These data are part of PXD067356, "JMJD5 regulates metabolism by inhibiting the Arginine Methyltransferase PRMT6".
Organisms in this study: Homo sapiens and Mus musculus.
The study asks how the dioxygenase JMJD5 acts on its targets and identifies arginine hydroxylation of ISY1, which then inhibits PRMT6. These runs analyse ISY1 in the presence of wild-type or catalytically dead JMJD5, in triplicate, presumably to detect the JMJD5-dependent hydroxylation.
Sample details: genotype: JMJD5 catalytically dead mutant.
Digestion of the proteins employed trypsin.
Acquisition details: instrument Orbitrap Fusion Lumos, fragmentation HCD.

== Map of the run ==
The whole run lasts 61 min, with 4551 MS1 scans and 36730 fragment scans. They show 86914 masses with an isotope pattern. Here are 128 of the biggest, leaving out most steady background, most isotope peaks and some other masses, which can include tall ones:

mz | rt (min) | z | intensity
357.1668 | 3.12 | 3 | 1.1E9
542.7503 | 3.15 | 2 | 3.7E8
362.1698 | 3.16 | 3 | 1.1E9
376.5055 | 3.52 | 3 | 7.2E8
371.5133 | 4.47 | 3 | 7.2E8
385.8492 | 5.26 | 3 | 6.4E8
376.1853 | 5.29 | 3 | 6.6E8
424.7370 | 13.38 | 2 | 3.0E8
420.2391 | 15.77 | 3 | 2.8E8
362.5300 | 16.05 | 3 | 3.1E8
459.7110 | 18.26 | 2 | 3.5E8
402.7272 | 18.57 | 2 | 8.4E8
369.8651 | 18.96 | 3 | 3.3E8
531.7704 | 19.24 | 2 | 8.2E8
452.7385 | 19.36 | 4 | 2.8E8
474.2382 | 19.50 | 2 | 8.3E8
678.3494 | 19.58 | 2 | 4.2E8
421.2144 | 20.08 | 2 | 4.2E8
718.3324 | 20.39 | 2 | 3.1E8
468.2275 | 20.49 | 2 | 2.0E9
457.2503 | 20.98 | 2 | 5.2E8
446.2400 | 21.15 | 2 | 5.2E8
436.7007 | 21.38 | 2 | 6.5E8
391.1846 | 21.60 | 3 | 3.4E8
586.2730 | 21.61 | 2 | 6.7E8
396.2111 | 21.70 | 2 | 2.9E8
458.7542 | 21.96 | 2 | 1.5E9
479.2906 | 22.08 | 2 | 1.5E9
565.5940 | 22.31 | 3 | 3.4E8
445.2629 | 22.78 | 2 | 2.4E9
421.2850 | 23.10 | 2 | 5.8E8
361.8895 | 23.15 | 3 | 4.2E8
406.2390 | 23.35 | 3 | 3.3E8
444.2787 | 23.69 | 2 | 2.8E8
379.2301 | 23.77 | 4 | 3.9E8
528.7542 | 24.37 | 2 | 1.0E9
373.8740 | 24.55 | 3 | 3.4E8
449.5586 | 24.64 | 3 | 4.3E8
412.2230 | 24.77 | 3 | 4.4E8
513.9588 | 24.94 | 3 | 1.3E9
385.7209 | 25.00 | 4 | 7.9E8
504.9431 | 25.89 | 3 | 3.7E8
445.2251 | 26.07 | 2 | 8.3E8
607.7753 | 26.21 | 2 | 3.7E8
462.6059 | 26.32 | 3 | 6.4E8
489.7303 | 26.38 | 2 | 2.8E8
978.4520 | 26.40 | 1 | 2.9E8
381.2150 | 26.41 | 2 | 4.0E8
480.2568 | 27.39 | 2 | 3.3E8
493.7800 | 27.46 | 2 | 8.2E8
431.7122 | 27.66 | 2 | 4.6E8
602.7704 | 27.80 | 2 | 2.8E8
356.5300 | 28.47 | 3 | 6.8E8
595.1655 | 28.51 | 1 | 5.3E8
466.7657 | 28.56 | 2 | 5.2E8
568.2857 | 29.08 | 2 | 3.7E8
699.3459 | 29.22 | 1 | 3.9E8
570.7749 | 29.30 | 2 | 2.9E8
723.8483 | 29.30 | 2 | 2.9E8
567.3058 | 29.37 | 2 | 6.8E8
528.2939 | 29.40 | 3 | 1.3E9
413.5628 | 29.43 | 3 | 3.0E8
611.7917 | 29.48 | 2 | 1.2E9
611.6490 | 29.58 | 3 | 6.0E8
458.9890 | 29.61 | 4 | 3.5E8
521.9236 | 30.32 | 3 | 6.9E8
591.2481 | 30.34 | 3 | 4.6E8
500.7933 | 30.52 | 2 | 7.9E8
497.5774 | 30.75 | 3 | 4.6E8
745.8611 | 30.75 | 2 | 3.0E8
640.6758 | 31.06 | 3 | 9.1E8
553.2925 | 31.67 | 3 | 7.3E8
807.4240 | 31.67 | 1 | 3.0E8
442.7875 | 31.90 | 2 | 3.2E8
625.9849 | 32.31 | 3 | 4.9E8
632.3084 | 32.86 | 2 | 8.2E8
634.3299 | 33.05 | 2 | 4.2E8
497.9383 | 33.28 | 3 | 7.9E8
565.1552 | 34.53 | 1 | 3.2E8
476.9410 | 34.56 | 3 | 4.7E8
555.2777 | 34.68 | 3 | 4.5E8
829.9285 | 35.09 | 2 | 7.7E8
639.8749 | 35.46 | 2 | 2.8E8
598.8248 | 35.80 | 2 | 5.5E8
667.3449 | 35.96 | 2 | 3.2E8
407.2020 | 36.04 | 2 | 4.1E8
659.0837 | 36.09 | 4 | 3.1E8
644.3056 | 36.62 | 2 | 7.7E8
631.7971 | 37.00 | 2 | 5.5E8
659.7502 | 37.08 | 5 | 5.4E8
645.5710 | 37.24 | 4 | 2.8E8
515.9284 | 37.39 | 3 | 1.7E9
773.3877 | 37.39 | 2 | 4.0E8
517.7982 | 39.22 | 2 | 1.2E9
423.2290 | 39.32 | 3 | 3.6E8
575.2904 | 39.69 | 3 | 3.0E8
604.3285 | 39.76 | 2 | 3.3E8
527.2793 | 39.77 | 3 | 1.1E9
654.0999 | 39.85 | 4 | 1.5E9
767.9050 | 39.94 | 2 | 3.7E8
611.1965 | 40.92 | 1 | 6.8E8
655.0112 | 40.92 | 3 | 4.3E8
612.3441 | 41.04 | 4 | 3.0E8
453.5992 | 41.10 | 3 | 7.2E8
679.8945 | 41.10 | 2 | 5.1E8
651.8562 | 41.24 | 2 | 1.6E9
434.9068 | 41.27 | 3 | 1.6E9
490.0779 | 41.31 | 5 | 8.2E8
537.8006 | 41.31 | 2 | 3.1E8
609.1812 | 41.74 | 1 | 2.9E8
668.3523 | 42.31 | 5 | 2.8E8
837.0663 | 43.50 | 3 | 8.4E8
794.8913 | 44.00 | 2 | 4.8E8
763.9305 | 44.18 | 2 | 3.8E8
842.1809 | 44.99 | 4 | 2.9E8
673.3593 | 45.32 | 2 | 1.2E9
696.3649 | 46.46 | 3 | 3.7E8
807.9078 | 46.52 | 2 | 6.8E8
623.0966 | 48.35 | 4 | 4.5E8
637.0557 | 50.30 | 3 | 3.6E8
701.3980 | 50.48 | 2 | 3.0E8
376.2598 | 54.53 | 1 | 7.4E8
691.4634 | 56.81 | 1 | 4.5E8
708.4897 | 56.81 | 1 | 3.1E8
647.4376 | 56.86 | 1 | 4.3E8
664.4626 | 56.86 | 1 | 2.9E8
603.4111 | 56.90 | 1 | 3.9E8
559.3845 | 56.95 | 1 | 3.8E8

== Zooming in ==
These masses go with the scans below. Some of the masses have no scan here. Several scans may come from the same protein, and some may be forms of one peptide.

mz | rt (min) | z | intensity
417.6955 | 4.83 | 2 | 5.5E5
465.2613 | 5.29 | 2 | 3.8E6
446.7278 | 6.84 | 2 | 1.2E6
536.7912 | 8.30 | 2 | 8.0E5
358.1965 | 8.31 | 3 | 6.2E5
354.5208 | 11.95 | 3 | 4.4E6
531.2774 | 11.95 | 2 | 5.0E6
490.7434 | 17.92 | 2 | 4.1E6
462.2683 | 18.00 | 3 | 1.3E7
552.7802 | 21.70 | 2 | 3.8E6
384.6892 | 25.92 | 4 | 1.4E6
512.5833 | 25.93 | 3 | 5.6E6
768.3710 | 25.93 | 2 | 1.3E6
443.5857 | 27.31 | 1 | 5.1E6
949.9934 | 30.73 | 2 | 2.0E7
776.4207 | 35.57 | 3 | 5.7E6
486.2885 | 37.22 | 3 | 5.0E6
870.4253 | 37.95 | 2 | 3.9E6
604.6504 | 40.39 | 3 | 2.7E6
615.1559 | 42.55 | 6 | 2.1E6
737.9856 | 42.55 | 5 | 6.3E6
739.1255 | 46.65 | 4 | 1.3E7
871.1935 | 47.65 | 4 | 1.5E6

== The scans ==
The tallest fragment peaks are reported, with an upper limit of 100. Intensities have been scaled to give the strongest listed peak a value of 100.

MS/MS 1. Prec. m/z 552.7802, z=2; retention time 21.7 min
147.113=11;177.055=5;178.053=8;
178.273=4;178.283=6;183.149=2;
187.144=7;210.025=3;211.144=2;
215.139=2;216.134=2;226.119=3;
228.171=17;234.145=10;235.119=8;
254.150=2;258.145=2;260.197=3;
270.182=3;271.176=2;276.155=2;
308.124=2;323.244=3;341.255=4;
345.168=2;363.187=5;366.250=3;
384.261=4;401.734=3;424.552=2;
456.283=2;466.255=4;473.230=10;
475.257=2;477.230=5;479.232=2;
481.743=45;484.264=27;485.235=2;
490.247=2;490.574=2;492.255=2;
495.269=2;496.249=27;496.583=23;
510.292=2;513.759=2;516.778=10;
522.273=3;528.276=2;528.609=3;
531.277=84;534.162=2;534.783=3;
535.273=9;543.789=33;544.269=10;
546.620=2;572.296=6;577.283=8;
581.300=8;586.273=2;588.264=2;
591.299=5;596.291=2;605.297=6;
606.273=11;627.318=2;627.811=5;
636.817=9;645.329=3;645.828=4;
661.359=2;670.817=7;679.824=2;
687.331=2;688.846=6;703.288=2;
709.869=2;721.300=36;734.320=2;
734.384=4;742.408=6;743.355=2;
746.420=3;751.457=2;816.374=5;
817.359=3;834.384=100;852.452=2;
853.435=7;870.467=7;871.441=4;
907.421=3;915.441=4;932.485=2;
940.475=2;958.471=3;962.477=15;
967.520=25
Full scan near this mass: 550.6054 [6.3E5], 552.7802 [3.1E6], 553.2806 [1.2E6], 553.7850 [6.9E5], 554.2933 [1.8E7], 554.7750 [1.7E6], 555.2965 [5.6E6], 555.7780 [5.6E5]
Likeliest peptide: [Carbamyl]-VKLDENSEK (prob. 85%); something unlisted (prob. 15%)
From: Cyclin-dependent kinase 12 (CDK12, Q9NYV4)
Peak assignments: 147.11 is y1+, 254.15 is b2-NH3+, 258.15 is y2-H2O+, 271.18 is b2+, 276.16 is y2+, 363.19 is y3+, 366.25 is b3-H2O+, 384.26 is b3+, 473.23 is y8-NH3++, 477.23 is y4+, 481.74 is y8++, 544.27 is prec-NH3++, 588.26 is y5-H2O+, 606.27 is y5+, 703.29 is y6-H2O+, 721.30 is y6+, 816.37 is y7-H2O+, 817.36 is y7-NH3+, 834.38 is y7+, 962.48 is y8+

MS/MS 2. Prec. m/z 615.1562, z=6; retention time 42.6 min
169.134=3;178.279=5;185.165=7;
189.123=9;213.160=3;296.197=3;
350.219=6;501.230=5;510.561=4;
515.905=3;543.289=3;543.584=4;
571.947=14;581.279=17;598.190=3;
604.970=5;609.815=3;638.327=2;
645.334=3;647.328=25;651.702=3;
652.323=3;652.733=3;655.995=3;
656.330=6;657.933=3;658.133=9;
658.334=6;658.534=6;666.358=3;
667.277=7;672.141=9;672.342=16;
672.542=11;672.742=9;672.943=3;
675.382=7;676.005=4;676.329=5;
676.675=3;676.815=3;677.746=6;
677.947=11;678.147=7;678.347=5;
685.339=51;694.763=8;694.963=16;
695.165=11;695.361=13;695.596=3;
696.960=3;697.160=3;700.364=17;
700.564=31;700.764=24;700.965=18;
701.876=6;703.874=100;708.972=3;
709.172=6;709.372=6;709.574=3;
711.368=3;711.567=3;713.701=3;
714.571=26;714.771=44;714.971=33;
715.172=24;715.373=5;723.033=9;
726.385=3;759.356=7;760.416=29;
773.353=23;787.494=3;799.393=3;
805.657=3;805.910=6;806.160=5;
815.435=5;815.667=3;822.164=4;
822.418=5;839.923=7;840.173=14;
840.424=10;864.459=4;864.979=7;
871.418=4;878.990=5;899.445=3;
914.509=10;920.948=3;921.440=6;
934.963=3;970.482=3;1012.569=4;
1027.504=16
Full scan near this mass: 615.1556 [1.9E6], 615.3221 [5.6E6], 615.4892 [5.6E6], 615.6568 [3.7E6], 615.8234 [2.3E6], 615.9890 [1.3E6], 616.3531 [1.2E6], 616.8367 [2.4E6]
Likeliest peptide: VLHDAQQQC[Carbamidomethyl]RDGHPVVVNILIGRTDFRDGSIAV (prob. 90%)
From: 2-hydroxyacyl-CoA lyase 2 (ILVBL, A1L0T0)
Peak assignments: 185.17 is a2+, 189.12 is y2+, 213.16 is b2+, 296.20 is int PVV, 350.22 is b3+, 515.91 is b13+++, 581.28 is b15+++, 609.82 is y11-H2O++, 638.33 is y12-H2O++, 647.33 is y12++, 685.34 is b18+++, 695.36 is y13-NH3++, 700.36 is y7-NH3+, 703.87 is y13++, 723.03 is b19+++, 760.42 is y14++, 773.35 is b13++, 864.46 is y8+, 864.98 is y16-H2O++, 871.42 is b15++, 914.51 is y17-H2O++, 920.95 is b16++, 970.48 is b17++, 1027.50 is b18++

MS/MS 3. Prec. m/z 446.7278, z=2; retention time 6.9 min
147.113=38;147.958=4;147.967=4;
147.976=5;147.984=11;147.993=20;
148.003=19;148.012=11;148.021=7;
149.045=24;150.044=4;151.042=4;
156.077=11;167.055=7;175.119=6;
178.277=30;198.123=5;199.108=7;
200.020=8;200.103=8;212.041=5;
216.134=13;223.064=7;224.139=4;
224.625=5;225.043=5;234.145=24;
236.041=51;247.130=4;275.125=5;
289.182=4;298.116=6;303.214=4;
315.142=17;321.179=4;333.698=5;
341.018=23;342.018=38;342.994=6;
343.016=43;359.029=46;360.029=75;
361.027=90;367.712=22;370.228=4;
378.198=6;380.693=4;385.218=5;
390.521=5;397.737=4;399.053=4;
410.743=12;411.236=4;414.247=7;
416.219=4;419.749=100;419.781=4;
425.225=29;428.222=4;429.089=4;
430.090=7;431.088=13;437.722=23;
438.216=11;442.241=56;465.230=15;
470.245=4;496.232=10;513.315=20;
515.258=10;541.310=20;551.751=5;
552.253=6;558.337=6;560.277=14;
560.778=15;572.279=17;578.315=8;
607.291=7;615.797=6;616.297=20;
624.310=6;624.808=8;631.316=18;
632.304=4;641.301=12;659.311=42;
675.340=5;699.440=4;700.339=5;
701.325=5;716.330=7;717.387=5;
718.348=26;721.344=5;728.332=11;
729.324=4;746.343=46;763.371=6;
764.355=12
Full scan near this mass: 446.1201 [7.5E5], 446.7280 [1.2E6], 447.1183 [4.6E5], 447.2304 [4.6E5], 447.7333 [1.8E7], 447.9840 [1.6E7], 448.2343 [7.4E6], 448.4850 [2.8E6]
Likeliest peptide: [Carbamyl]-DRISGSSK (prob. 80%); something unlisted (prob. 20%)
From: Cyclin-dependent kinase 12 (CDK12, Q9NYV4), if the peptide is right
Peak assignments: 147.11 is y1+, 216.13 is y2-H2O+, 234.15 is y2+, 298.12 is b2-NH3+, 315.14 is b2+, 321.18 is y3+, 367.71 is y7++, 378.20 is y4+, 414.25 is int RISG, 428.22 is b3+, 437.72 is prec-H2O++, 438.22 is prec-NH3++, 465.23 is y5+, 515.26 is b4+, 572.28 is b5+, 578.32 is y6+, 631.32 is a6+, 641.30 is b6-H2O+, 659.31 is b6+, 717.39 is y7-NH3+, 718.35 is a7+, 728.33 is b7-H2O+, 746.34 is b7+

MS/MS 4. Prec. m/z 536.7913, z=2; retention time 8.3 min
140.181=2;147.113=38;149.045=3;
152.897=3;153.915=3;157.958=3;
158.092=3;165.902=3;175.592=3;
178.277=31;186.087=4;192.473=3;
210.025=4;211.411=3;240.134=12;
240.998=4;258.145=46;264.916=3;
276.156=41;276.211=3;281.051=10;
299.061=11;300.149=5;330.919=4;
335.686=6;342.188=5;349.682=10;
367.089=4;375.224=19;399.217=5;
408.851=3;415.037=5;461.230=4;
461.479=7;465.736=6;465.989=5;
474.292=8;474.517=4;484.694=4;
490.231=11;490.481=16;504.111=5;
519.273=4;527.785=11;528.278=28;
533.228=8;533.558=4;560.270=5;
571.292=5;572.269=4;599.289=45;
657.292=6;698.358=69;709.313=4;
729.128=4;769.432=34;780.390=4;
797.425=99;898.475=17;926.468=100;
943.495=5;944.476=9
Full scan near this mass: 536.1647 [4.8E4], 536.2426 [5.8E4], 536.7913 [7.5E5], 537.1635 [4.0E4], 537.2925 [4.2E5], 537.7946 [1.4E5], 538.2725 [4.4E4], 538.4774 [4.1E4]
Likeliest peptide: NARQEVVEK (prob. 98%)
From: Kinetochore protein Nuf2 (NUF2, Q9BZD4)
Peak assignments: 147.11 is y1+, 158.09 is a2+, 186.09 is b2+, 258.15 is y2-H2O+, 276.16 is y2+, 300.15 is b5++, 342.19 is b3+, 349.68 is b6++, 375.22 is y3+, 399.22 is b7++, 474.29 is y4+, 527.79 is prec-H2O++, 528.28 is prec-NH3++, 571.29 is a5+, 599.29 is b5+, 698.36 is b6+, 769.43 is a7+, 797.43 is b7+, 898.48 is a8+, 926.47 is b8+

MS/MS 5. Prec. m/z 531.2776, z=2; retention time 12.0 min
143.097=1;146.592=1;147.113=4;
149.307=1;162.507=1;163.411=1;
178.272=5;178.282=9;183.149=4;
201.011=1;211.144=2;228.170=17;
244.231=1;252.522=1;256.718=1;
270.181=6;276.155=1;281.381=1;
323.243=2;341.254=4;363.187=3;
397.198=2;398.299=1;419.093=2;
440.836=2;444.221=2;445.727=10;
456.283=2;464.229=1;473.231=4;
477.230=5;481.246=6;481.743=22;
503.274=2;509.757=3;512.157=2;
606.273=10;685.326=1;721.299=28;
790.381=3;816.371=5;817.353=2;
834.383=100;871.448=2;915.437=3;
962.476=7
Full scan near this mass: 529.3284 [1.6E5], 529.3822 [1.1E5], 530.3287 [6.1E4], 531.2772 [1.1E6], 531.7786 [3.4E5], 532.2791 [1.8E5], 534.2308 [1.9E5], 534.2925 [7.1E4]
Against scan 1, the neutral mass is about 43.01 Da lighter. The peaks in common include scan 1's y2+, y3+, y4+, y5+, y6+, y7+, y8+ and y8++. Shifted by that mass: that scan's b2+ to 228.17, b3+ to 341.25.
Likeliest peptide: VKLDENSEK (prob. 99%)
From: Cyclin-dependent kinase 12 (CDK12, Q9NYV4)
Peak assignments: 147.11 is y1+, 211.14 is b2-NH3+, 228.17 is b2+, 276.16 is y2+, 323.24 is b3-H2O+, 341.25 is b3+, 363.19 is y3+, 456.28 is b4+, 473.23 is y8-NH3++, 477.23 is y4+, 481.74 is y8++, 606.27 is y5+, 721.30 is y6+, 816.37 is y7-H2O+, 817.35 is y7-NH3+, 834.38 is y7+, 915.44 is b8+, 962.48 is y8+

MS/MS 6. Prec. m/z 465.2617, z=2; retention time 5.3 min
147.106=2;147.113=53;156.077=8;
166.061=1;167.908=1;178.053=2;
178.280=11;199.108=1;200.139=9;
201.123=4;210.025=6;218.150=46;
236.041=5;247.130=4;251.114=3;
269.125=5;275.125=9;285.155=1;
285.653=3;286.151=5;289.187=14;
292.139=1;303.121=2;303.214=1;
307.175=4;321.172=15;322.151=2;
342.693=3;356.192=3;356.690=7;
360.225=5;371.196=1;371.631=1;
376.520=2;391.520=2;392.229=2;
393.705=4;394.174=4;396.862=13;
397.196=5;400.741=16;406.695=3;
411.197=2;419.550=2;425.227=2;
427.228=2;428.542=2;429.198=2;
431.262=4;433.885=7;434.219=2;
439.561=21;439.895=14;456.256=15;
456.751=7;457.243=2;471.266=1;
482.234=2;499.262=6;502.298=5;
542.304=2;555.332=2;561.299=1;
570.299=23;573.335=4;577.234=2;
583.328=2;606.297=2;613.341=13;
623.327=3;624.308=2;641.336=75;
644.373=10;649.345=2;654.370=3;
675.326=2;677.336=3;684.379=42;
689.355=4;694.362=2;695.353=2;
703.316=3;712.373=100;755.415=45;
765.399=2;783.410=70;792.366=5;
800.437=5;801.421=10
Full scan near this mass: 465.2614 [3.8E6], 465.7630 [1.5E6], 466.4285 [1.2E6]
Likeliest peptide: ERAAAAAAAK (prob. 99%)
From: Cyclin-dependent kinase 12 (CDK12, Q9NYV4)
Peak assignments: 147.11 is y1+, 200.14 is y2-H2O+, 201.12 is y2-NH3+, 218.15 is y2+, 269.13 is b2-NH3+, 285.16 is int AAAA, 285.65 is b6++, 286.15 is b2+, 289.19 is y3+, 321.17 is b7++, 356.69 is b8++, 360.23 is y4+, 392.23 is y9-NH3++, 400.74 is y9++, 411.20 is b4-NH3+, 431.26 is y5+, 456.26 is prec-H2O++, 456.75 is prec-NH3++, 471.27 is a5+, 482.23 is b5-NH3+, 499.26 is b5+, 502.30 is y6+, 542.30 is a6+, 570.30 is b6+, 573.34 is y7+, 613.34 is a7+, 623.33 is b7-H2O+, 624.31 is b7-NH3+, 641.34 is b7+, 644.37 is y8+, 684.38 is a8+, 694.36 is b8-H2O+, 695.35 is b8-NH3+, 712.37 is b8+, 755.42 is a9+, 765.40 is b9-H2O+, 783.41 is b9+

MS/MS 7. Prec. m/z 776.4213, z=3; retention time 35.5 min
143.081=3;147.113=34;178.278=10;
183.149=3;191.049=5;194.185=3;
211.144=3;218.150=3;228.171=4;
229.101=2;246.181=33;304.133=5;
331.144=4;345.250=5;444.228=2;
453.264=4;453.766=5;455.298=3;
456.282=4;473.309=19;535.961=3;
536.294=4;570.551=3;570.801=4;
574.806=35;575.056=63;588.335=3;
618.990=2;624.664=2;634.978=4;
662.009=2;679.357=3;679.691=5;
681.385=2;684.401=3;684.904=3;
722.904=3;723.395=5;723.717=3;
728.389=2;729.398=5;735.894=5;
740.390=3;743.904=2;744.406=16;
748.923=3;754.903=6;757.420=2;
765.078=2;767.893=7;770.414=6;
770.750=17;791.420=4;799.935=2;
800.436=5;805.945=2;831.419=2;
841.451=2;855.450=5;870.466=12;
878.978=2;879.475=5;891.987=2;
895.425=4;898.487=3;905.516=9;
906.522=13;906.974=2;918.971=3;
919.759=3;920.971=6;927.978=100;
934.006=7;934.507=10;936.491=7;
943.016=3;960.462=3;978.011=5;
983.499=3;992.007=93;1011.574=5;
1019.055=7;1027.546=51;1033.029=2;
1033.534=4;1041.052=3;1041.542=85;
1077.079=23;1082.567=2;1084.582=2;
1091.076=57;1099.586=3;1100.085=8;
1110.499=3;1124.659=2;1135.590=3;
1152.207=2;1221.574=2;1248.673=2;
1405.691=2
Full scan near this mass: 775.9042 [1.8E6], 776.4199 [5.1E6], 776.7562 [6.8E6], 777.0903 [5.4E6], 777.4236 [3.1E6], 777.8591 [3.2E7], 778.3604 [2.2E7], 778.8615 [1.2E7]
Likeliest peptide: AAMGLGARGLLLSRENEDQVVK (prob. 99%)
From: 2-hydroxyacyl-CoA lyase 2 (ILVBL, A1L0T0)
Peak assignments: 143.08 is b2+, 147.11 is y1+, 228.17 is y2-H2O+, 246.18 is y2+, 331.14 is b4+, 345.25 is y3+, 444.23 is b5+, 455.30 is y4-H2O+, 456.28 is y4-NH3+, 473.31 is y4+, 588.34 is y5+, 684.40 is b14++, 684.90 is b14++ 13C, 728.39 is b8+, 748.92 is b15++, 770.41 is prec-H2O+++, 770.75 is prec-NH3+++, 800.44 is y14++, 805.95 is b16++, 831.42 is y7+, 870.47 is b17++, 898.49 is b10+, 918.97 is b18-H2O++, 927.98 is b18++, 934.01 is y17-NH3++, 934.51 is y17-NH3++ 13C, 960.46 is y8+, 983.50 is b19-NH3++, 992.01 is b19++, 1011.57 is b11+, 1019.06 is y19-NH3++, 1033.03 is b20-NH3++, 1033.53 is b20-NH3++ 13C, 1041.54 is b20++, 1082.57 is b21-NH3++, 1084.58 is y20-NH3++, 1091.08 is b21++, 1124.66 is b12+

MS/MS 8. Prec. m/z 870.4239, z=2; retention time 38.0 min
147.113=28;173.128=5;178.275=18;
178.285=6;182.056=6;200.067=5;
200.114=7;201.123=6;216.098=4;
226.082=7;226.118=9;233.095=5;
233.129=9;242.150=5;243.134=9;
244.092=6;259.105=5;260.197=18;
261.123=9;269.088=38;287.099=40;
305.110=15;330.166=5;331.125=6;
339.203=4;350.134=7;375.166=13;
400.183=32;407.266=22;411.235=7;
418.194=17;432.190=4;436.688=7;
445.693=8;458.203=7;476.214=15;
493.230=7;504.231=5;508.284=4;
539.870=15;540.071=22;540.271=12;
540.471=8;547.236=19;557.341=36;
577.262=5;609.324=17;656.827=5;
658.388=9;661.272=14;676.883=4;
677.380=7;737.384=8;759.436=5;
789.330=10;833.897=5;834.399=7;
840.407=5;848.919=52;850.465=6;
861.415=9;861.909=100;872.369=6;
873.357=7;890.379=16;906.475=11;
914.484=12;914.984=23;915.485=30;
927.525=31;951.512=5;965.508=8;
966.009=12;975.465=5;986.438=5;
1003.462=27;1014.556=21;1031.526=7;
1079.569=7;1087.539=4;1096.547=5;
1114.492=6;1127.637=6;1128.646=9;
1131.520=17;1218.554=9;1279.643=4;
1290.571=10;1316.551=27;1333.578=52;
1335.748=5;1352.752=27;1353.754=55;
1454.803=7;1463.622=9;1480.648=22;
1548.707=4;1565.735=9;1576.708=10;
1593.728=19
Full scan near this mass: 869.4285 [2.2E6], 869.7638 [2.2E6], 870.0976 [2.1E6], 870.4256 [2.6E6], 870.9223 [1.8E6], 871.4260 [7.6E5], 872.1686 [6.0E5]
Likeliest peptide: [Carbamyl]-RC[Carbamidomethyl]TAEQTLQSDFLK (prob. 35%); something unlisted (prob. 65%)
From: Cyclin-dependent kinase 12 (CDK12, Q9NYV4), if the peptide is right
Peak assignments: 147.11 is y1+, 200.11 is b1+, 260.20 is y2+, 331.13 is int QSD, 350.13 is int SDF, 407.27 is y3+, 436.69 is b7-H2O++, 445.69 is b7++, 493.23 is b8-H2O++, 609.32 is y5+, 661.27 is b5+, 737.38 is y6+, 789.33 is b6+, 850.47 is y7+, 861.42 is prec-H2O++, 861.91 is prec-NH3++, 872.37 is b7-H2O+, 873.36 is b7-NH3+, 890.38 is b7+, 951.51 is y8+, 975.47 is a8+, 986.44 is b8-NH3+, 1003.46 is b8+, 1079.57 is y9+, 1114.49 is b9-NH3+, 1131.52 is b9+, 1218.55 is b10+, 1279.64 is y11+, 1316.55 is b11-NH3+, 1333.58 is b11+, 1463.62 is b12-NH3+, 1480.65 is b12+, 1565.74 is a13+, 1576.71 is b13-NH3+, 1593.73 is b13+

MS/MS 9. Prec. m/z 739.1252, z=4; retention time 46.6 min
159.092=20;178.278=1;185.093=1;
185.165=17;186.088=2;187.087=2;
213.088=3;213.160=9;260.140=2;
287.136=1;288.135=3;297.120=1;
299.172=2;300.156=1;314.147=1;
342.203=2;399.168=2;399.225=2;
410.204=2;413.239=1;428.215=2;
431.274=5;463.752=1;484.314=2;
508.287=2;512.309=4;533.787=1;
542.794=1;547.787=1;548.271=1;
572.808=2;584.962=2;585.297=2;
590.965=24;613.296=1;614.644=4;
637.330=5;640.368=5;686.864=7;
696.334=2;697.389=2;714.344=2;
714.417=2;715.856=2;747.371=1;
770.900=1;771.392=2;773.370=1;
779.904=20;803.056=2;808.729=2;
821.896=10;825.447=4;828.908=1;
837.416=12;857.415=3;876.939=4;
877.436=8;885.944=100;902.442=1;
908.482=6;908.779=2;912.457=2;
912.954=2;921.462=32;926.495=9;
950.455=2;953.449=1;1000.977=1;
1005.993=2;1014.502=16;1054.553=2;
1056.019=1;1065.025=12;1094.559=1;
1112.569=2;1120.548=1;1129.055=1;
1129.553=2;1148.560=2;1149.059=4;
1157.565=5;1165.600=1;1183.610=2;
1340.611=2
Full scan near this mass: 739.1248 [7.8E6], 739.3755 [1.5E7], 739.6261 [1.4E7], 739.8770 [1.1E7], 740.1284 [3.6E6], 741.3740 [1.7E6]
Likeliest peptide: LVEGLQGQTWAPDWVEELREADRQK (prob. 99%)
From: 2-hydroxyacyl-CoA lyase 2 (ILVBL, A1L0T0)
Peak assignments: 159.09 is imm(W), 185.09 is int PD-CO, 185.17 is a2+, 186.09 is int QG, 213.09 is int PD, 213.16 is b2+, 260.14 is int TW-CO, 287.14 is int GQT, 288.14 is int TW, 299.17 is int GLQ, 300.16 is int EGL, 314.15 is int QGQ, 342.20 is b3+, 399.17 is int PDW, 399.23 is b4+, 428.22 is int EGLQ, 431.27 is y3+, 484.31 is a5+, 508.29 is y8++, 512.31 is b5+, 572.81 is y9++, 590.97 is y14+++, 614.64 is y15+++, 637.33 is y10++, 640.37 is b6+, 686.86 is y11++, 697.39 is b7+, 770.90 is y12-H2O++, 771.39 is y12-NH3++, 779.90 is y12++, 825.45 is b8+, 828.91 is y13-NH3++, 837.42 is y13++, 876.94 is y14-H2O++, 877.44 is y14-NH3++, 885.94 is y14++, 908.48 is b9-H2O+, 912.46 is y15-H2O++, 912.95 is y15-NH3++, 921.46 is y15++, 926.50 is b9+, 1005.99 is y16-NH3++, 1014.50 is y16++, 1056.02 is y17-H2O++, 1065.03 is y17++, 1094.56 is b10-H2O+, 1112.57 is b10+, 1120.55 is y18-NH3++, 1129.06 is y18++, 1129.55 is y18++ 13C, 1148.56 is y19-H2O++, 1149.06 is y19-NH3++, 1157.57 is y19++, 1165.60 is b11-H2O+, 1183.61 is b11+

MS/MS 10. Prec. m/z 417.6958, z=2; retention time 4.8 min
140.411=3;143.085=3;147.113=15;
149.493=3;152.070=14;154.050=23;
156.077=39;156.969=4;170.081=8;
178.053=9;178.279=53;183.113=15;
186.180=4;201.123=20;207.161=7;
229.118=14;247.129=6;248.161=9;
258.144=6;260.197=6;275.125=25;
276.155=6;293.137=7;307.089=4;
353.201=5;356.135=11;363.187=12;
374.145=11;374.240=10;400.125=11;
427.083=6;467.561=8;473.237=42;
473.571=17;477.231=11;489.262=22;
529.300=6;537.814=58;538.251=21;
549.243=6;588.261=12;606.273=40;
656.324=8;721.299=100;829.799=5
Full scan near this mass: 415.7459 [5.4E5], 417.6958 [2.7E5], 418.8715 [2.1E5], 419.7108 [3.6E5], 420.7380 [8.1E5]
Compared with scan 5, the neutral mass is about 227.16 Da lighter. The peaks in common include that scan's y1+, y2+, y3+, y4+, y5+ and y6+. Moved by the same mass: scan 5's b4+ to 229.12 (b2+ here).
Likeliest peptide: LDENSEK (prob. 99%)
From: Cyclin-dependent kinase 12 (CDK12, Q9NYV4)
Peak assignments: 147.11 is y1+, 201.12 is a2+, 229.12 is b2+, 258.14 is y2-H2O+, 276.16 is y2+, 363.19 is y3+, 477.23 is y4+, 588.26 is y5-H2O+, 606.27 is y5+, 721.30 is y6+

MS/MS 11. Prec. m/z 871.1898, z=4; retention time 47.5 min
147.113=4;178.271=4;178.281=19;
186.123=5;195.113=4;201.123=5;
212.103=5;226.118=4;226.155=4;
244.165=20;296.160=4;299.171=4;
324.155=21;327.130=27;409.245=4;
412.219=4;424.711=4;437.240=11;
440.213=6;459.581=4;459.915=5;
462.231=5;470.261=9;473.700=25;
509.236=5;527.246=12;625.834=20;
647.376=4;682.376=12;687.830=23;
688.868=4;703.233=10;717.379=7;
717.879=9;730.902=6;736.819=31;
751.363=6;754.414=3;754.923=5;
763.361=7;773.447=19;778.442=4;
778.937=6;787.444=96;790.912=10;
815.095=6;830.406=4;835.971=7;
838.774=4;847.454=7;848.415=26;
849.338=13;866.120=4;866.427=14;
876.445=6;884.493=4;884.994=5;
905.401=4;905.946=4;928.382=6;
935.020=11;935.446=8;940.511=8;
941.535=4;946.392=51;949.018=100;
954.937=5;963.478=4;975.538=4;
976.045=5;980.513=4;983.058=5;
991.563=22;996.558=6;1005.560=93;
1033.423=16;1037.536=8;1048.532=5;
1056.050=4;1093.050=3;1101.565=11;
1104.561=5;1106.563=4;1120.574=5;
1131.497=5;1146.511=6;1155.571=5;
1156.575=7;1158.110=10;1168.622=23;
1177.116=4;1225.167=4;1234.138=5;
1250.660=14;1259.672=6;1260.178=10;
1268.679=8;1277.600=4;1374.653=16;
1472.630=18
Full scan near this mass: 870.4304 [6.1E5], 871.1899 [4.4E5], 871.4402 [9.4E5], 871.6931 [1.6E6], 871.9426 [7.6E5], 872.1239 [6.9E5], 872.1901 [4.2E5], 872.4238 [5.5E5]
Likeliest peptide: EQRTRHLLTDLPLPPELPGGDLSPPDS[Phospho]PEPK (prob. 95%)
From: Cyclin-dependent kinase 12 (CDK12, Q9NYV4)
Peak assignments: 147.11 is y1+, 195.11 is int PP, 201.12 is int LS, 212.10 is int PGG, 226.16 is y2-H2O+, 244.17 is y2+, 324.16 is int PPE, 327.13 is int PGGD, 424.71 is y8-H3PO4++, 437.24 is int LPPE, 440.21 is int PGGDL, 470.26 is y4+, 473.70 is y8++, 527.25 is int PGGDLS, 625.83 is b10++, 647.38 is int PLPPEL, 682.38 is b11++, 687.83 is y14-H3PO4++, 703.23 is int PPDS[Phospho]PE, 730.90 is b12++, 736.82 is y14++, 751.36 is y7-H3PO4+, 778.44 is b13-H2O++, 778.94 is b13-NH3++, 787.44 is b13++, 835.97 is b14++, 848.42 is y8-H3PO4+, 849.34 is y7+, 884.49 is b15++, 884.99 is b15++ 13C, 905.95 is y18-H3PO4++, 928.38 is y8-H2O+, 935.45 is y9-H3PO4+, 940.51 is b16-NH3++, 946.39 is y8+, 949.02 is b16++, 954.94 is y18++, 996.56 is b17-H2O++, 1005.56 is b17++, 1033.42 is y9+, 1048.53 is y10-H3PO4+, 1146.51 is y10+, 1168.62 is b21++, 1225.17 is b22++, 1250.66 is b10+, 1259.67 is b23-H2O++, 1260.18 is b23-NH3++, 1268.68 is b23++, 1277.60 is y13-H3PO4+, 1374.65 is y14-H3PO4+, 1472.63 is y14+

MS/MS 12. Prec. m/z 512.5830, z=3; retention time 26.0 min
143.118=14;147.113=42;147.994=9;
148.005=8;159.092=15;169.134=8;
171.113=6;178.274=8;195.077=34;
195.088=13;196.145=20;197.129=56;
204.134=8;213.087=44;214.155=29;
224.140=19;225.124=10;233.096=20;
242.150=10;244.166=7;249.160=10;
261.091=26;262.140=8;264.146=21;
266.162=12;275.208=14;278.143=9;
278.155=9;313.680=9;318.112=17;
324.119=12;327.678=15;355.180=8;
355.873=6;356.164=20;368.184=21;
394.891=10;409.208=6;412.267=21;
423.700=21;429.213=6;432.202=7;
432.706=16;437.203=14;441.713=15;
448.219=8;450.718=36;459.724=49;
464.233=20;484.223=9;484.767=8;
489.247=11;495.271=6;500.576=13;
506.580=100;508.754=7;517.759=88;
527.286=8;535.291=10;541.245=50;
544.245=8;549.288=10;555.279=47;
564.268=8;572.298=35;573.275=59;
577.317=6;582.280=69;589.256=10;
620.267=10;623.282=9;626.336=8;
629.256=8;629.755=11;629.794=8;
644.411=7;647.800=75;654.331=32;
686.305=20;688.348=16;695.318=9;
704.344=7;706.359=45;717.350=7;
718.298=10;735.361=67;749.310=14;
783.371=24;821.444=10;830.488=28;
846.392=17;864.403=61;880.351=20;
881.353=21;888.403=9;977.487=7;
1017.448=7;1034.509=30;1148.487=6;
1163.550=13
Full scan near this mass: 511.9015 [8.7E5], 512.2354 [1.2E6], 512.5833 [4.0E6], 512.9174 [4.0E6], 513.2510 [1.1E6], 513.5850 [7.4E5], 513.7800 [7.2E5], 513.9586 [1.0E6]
Likeliest peptide: QLMEGLEYC[Carbamidomethyl]HKK (prob. 99%)
From: Cyclin-dependent kinase 12 (CDK12, Q9NYV4)
Peak assignments: 143.12 is int GL-CO, 147.11 is y1+, 171.11 is int GL, 214.16 is a2+, 224.14 is b2-H2O+, 225.12 is b2-NH3+, 233.10 is int ME-CO, 242.15 is b2+, 261.09 is int ME, 266.16 is int HK, 275.21 is y2+, 278.14 is y4-NH3++, 318.11 is int MEG, 355.18 is b3-H2O+, 356.16 is b3-NH3+, 368.18 is y5++, 412.27 is y3+, 423.70 is y6-H2O++, 432.20 is y10+++, 432.71 is y6++, 484.22 is b4-H2O+, 489.25 is y7++, 506.58 is prec-H2O+++, 508.75 is y8-H2O++, 517.76 is y8++, 541.25 is b5-H2O+, 572.30 is y4+, 573.28 is y9-H2O++, 582.28 is y9++, 589.26 is int YC[Carbamidomethyl]HK, 647.80 is y10++, 654.33 is b6-H2O+, 695.32 is b11++, 704.34 is y11++, 735.36 is y5+, 783.37 is b7-H2O+, 846.39 is y6-H2O+, 864.40 is y6+, 977.49 is y7+, 1034.51 is y8+, 1163.55 is y9+

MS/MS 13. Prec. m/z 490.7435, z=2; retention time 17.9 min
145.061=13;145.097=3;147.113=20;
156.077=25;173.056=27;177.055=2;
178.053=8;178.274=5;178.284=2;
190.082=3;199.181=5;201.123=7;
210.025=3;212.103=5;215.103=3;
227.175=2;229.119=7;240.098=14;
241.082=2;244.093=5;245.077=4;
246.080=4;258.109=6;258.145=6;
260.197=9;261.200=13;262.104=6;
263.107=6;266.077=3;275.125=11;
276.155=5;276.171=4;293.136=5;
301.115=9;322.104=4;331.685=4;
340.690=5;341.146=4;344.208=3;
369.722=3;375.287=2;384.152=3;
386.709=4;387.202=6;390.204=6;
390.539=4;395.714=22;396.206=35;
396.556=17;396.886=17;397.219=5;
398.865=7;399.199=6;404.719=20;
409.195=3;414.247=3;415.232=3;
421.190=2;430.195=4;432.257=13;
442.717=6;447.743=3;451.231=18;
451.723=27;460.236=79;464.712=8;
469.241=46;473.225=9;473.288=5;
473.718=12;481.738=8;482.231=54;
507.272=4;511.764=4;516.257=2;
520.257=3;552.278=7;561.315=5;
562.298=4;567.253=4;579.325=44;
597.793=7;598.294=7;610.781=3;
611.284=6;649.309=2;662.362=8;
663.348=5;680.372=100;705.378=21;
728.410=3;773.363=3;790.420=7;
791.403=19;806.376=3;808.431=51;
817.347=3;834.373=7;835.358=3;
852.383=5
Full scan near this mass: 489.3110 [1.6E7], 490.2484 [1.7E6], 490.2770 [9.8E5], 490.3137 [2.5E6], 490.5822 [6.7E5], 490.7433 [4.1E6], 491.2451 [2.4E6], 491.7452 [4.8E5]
Likeliest peptide: [Carbamyl]-EQTFREK (prob. 90%)
From: 2-hydroxyacyl-CoA lyase 2 (ILVBL, A1L0T0)
Peak assignments: 145.06 is a1+, 147.11 is y1+, 173.06 is b1+, 258.15 is y2-H2O+, 276.16 is y2+, 301.12 is b2+, 331.69 is y5-H2O++, 340.69 is y5++, 384.15 is b3-H2O+, 395.71 is y6-H2O++, 396.21 is y6-NH3++, 404.72 is y6++, 414.25 is y3-H2O+, 415.23 is y3-NH3+, 432.26 is y3+, 481.74 is prec-H2O++, 482.23 is prec-NH3++, 561.32 is y4-H2O+, 562.30 is y4-NH3+, 579.33 is y4+, 662.36 is y5-H2O+, 663.35 is y5-NH3+, 680.37 is y5+, 790.42 is y6-H2O+, 791.40 is y6-NH3+, 806.38 is a6+, 808.43 is y6+, 817.35 is b6-NH3+, 834.37 is b6+

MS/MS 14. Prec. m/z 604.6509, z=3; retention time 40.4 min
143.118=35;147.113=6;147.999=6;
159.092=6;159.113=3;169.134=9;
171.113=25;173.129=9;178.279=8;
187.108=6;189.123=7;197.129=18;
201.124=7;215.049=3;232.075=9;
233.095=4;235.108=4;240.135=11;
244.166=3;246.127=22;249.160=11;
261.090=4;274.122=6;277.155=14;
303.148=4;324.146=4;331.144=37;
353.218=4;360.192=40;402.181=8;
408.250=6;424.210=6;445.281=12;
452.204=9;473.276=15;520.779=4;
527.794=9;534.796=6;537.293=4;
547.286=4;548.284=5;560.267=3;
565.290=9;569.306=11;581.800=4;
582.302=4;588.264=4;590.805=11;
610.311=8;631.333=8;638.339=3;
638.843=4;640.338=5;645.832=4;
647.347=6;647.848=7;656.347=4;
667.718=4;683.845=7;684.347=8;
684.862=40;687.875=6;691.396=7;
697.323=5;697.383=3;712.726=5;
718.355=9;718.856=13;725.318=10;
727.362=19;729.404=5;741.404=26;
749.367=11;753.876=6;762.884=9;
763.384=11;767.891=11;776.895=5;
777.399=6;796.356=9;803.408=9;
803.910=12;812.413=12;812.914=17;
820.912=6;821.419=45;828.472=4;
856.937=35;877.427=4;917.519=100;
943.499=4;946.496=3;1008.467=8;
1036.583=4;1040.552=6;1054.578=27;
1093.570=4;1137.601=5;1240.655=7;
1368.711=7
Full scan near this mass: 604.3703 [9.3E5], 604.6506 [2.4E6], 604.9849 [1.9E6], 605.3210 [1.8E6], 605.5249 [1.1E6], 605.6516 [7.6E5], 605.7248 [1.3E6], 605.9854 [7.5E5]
Likeliest peptide: VAC[Carbamidomethyl]IGAWHPARVAFSVA (prob. 99%)
From: Large ribosomal subunit protein uL3 (RPL3, P39023)
Peak assignments: 143.12 is a2+, 159.09 is imm(W), 159.11 is int SV-CO, 171.11 is b2+, 187.11 is int SV, 189.12 is y2+, 232.08 is int AC[Carbamidomethyl], 235.11 is int FS, 246.13 is int C[Carbamidomethyl]I-CO, 274.12 is int C[Carbamidomethyl]I, 303.15 is a3+, 324.15 is int WH, 331.14 is b3+, 402.18 is int AC[Carbamidomethyl]IG, 452.20 is int GAWH, 527.79 is y10++, 610.31 is b11++, 647.35 is y12-H2O++, 647.85 is y12-H2O++ 13C, 656.35 is y12++, 684.86 is y13++, 741.40 is y14++, 803.41 is b15-H2O++, 803.91 is b15-H2O++ 13C, 812.41 is b15++, 812.91 is b15++ 13C, 821.42 is y15++, 856.94 is y16++, 917.52 is y9+, 1054.58 is y10+, 1240.66 is y11+, 1368.71 is y13+

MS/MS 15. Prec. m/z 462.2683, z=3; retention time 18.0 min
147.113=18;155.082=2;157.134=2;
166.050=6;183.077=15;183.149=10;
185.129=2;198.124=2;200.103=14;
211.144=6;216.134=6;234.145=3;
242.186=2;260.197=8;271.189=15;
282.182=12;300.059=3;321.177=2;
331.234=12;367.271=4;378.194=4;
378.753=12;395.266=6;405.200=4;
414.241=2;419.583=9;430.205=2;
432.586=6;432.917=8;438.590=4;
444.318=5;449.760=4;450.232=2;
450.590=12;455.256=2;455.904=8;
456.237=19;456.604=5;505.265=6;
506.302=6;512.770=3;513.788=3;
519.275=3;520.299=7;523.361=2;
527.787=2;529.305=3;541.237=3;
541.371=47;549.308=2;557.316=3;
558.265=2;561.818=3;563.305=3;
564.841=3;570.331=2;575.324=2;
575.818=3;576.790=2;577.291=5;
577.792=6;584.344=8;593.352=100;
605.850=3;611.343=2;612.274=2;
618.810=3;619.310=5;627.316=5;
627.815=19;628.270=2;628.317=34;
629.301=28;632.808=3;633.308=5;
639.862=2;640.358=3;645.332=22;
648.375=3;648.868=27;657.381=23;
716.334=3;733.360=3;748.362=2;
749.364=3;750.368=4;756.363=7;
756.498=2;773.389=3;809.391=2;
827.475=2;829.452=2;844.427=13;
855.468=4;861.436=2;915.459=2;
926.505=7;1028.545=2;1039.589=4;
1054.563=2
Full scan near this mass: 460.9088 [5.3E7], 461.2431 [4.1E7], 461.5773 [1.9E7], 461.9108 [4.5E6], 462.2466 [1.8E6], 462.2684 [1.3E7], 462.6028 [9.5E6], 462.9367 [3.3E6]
Likeliest peptide: AQGTRDSKPIALK (prob. 99%)
From: Cyclin-dependent kinase 12 (CDK12, Q9NYV4)
Peak assignments: 147.11 is y1+, 157.13 is int IA-CO, 183.08 is b2-NH3+, 183.15 is int PI-CO, 185.13 is int IA, 198.12 is int SK-H2O, 200.10 is b2+, 211.14 is int PI, 216.13 is int SK, 242.19 is y2-H2O+, 260.20 is y2+, 271.19 is y5++, 282.18 is int PIA, 331.23 is y3+, 378.75 is y7++, 395.27 is int PIAL, 430.21 is int GTRD, 438.59 is y12+++, 444.32 is y4+, 519.28 is b10-NH3++, 527.79 is b10++, 541.37 is y5+, 563.31 is b11++, 564.84 is y10++, 584.34 is y11-H2O++, 593.35 is y11++, 612.27 is b6-NH3+, 629.30 is b6+, 648.38 is y12-H2O++, 648.87 is y12-NH3++, 657.38 is y12++, 716.33 is b7+, 756.50 is y7+, 844.43 is b8+, 1054.56 is b10+

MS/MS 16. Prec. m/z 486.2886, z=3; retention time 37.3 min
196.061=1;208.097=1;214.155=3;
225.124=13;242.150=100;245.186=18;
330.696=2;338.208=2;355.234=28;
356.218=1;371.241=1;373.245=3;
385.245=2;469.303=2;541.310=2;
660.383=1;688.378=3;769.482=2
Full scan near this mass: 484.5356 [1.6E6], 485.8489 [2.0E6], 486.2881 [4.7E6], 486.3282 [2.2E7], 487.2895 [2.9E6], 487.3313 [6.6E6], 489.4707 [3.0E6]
Likeliest peptide: VVRDAFPEAIIVK (prob. 60%); something unlisted (prob. 40%)
From: NADH dehydrogenase [ubiquinone] 1 alpha subcomplex subunit 9, mitochondrial (NDUFA9, Q16795), if the peptide is right
Peak assignments: 385.25 is y7++, 541.31 is b5+, 660.38 is a6+, 688.38 is b6+, 769.48 is y7+

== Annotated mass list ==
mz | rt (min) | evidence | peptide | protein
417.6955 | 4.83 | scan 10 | LDENSEK | CDK12
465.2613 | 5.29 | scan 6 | ERAAAAAAAK | CDK12
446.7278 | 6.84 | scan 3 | [Carbamyl]-DRISGSSK (uncertain) | CDK12, if the peptide is right
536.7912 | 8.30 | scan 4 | NARQEVVEK | NUF2
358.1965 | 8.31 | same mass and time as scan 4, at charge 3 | NARQEVVEK | NUF2
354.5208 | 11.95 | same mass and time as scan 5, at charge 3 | VKLDENSEK | CDK12
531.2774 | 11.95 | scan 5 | VKLDENSEK | CDK12
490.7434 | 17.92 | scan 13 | [Carbamyl]-EQTFREK | ILVBL
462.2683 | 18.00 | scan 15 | AQGTRDSKPIALK | CDK12
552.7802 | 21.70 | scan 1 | [Carbamyl]-VKLDENSEK | CDK12
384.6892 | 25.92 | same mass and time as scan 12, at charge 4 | QLMEGLEYC[Carbamidomethyl]HKK | CDK12
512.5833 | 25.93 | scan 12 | QLMEGLEYC[Carbamidomethyl]HKK | CDK12
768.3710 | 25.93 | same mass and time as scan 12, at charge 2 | QLMEGLEYC[Carbamidomethyl]HKK | CDK12
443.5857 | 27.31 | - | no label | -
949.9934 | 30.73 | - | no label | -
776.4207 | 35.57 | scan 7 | AAMGLGARGLLLSRENEDQVVK | ILVBL
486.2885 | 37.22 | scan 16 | VVRDAFPEAIIVK (uncertain) | NDUFA9, if the peptide is right
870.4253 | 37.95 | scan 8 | [Carbamyl]-RC[Carbamidomethyl]TAEQTLQSDFLK (only a guess) | CDK12, if the peptide is right
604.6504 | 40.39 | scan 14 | VAC[Carbamidomethyl]IGAWHPARVAFSVA | RPL3
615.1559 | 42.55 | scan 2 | VLHDAQQQC[Carbamidomethyl]RDGHPVVVNILIGRTDFRDGSIAV | ILVBL
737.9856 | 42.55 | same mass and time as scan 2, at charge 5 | VLHDAQQQC[Carbamidomethyl]RDGHPVVVNILIGRTDFRDGSIAV | ILVBL
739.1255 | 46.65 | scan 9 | LVEGLQGQTWAPDWVEELREADRQK | ILVBL
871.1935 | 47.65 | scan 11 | EQRTRHLLTDLPLPPELPGGDLSPPDS[Phospho]PEPK | CDK12

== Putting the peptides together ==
- Scans 1, 5, 6, 10, 11, 12 and 15: 6 peptides of Cyclin-dependent kinase 12 (CDK12, Q9NYV4). These scans cover residues 405-414, 481-489, 497-509, 659-689 and 842-853 of its 1490 residues. Scans 3 and 8 may belong here too.
- Scans 2, 7, 9 and 13: 4 peptides of 2-hydroxyacyl-CoA lyase 2 (ILVBL, A1L0T0). These scans cover residues 405-436 and 578-632 of its 632 residues.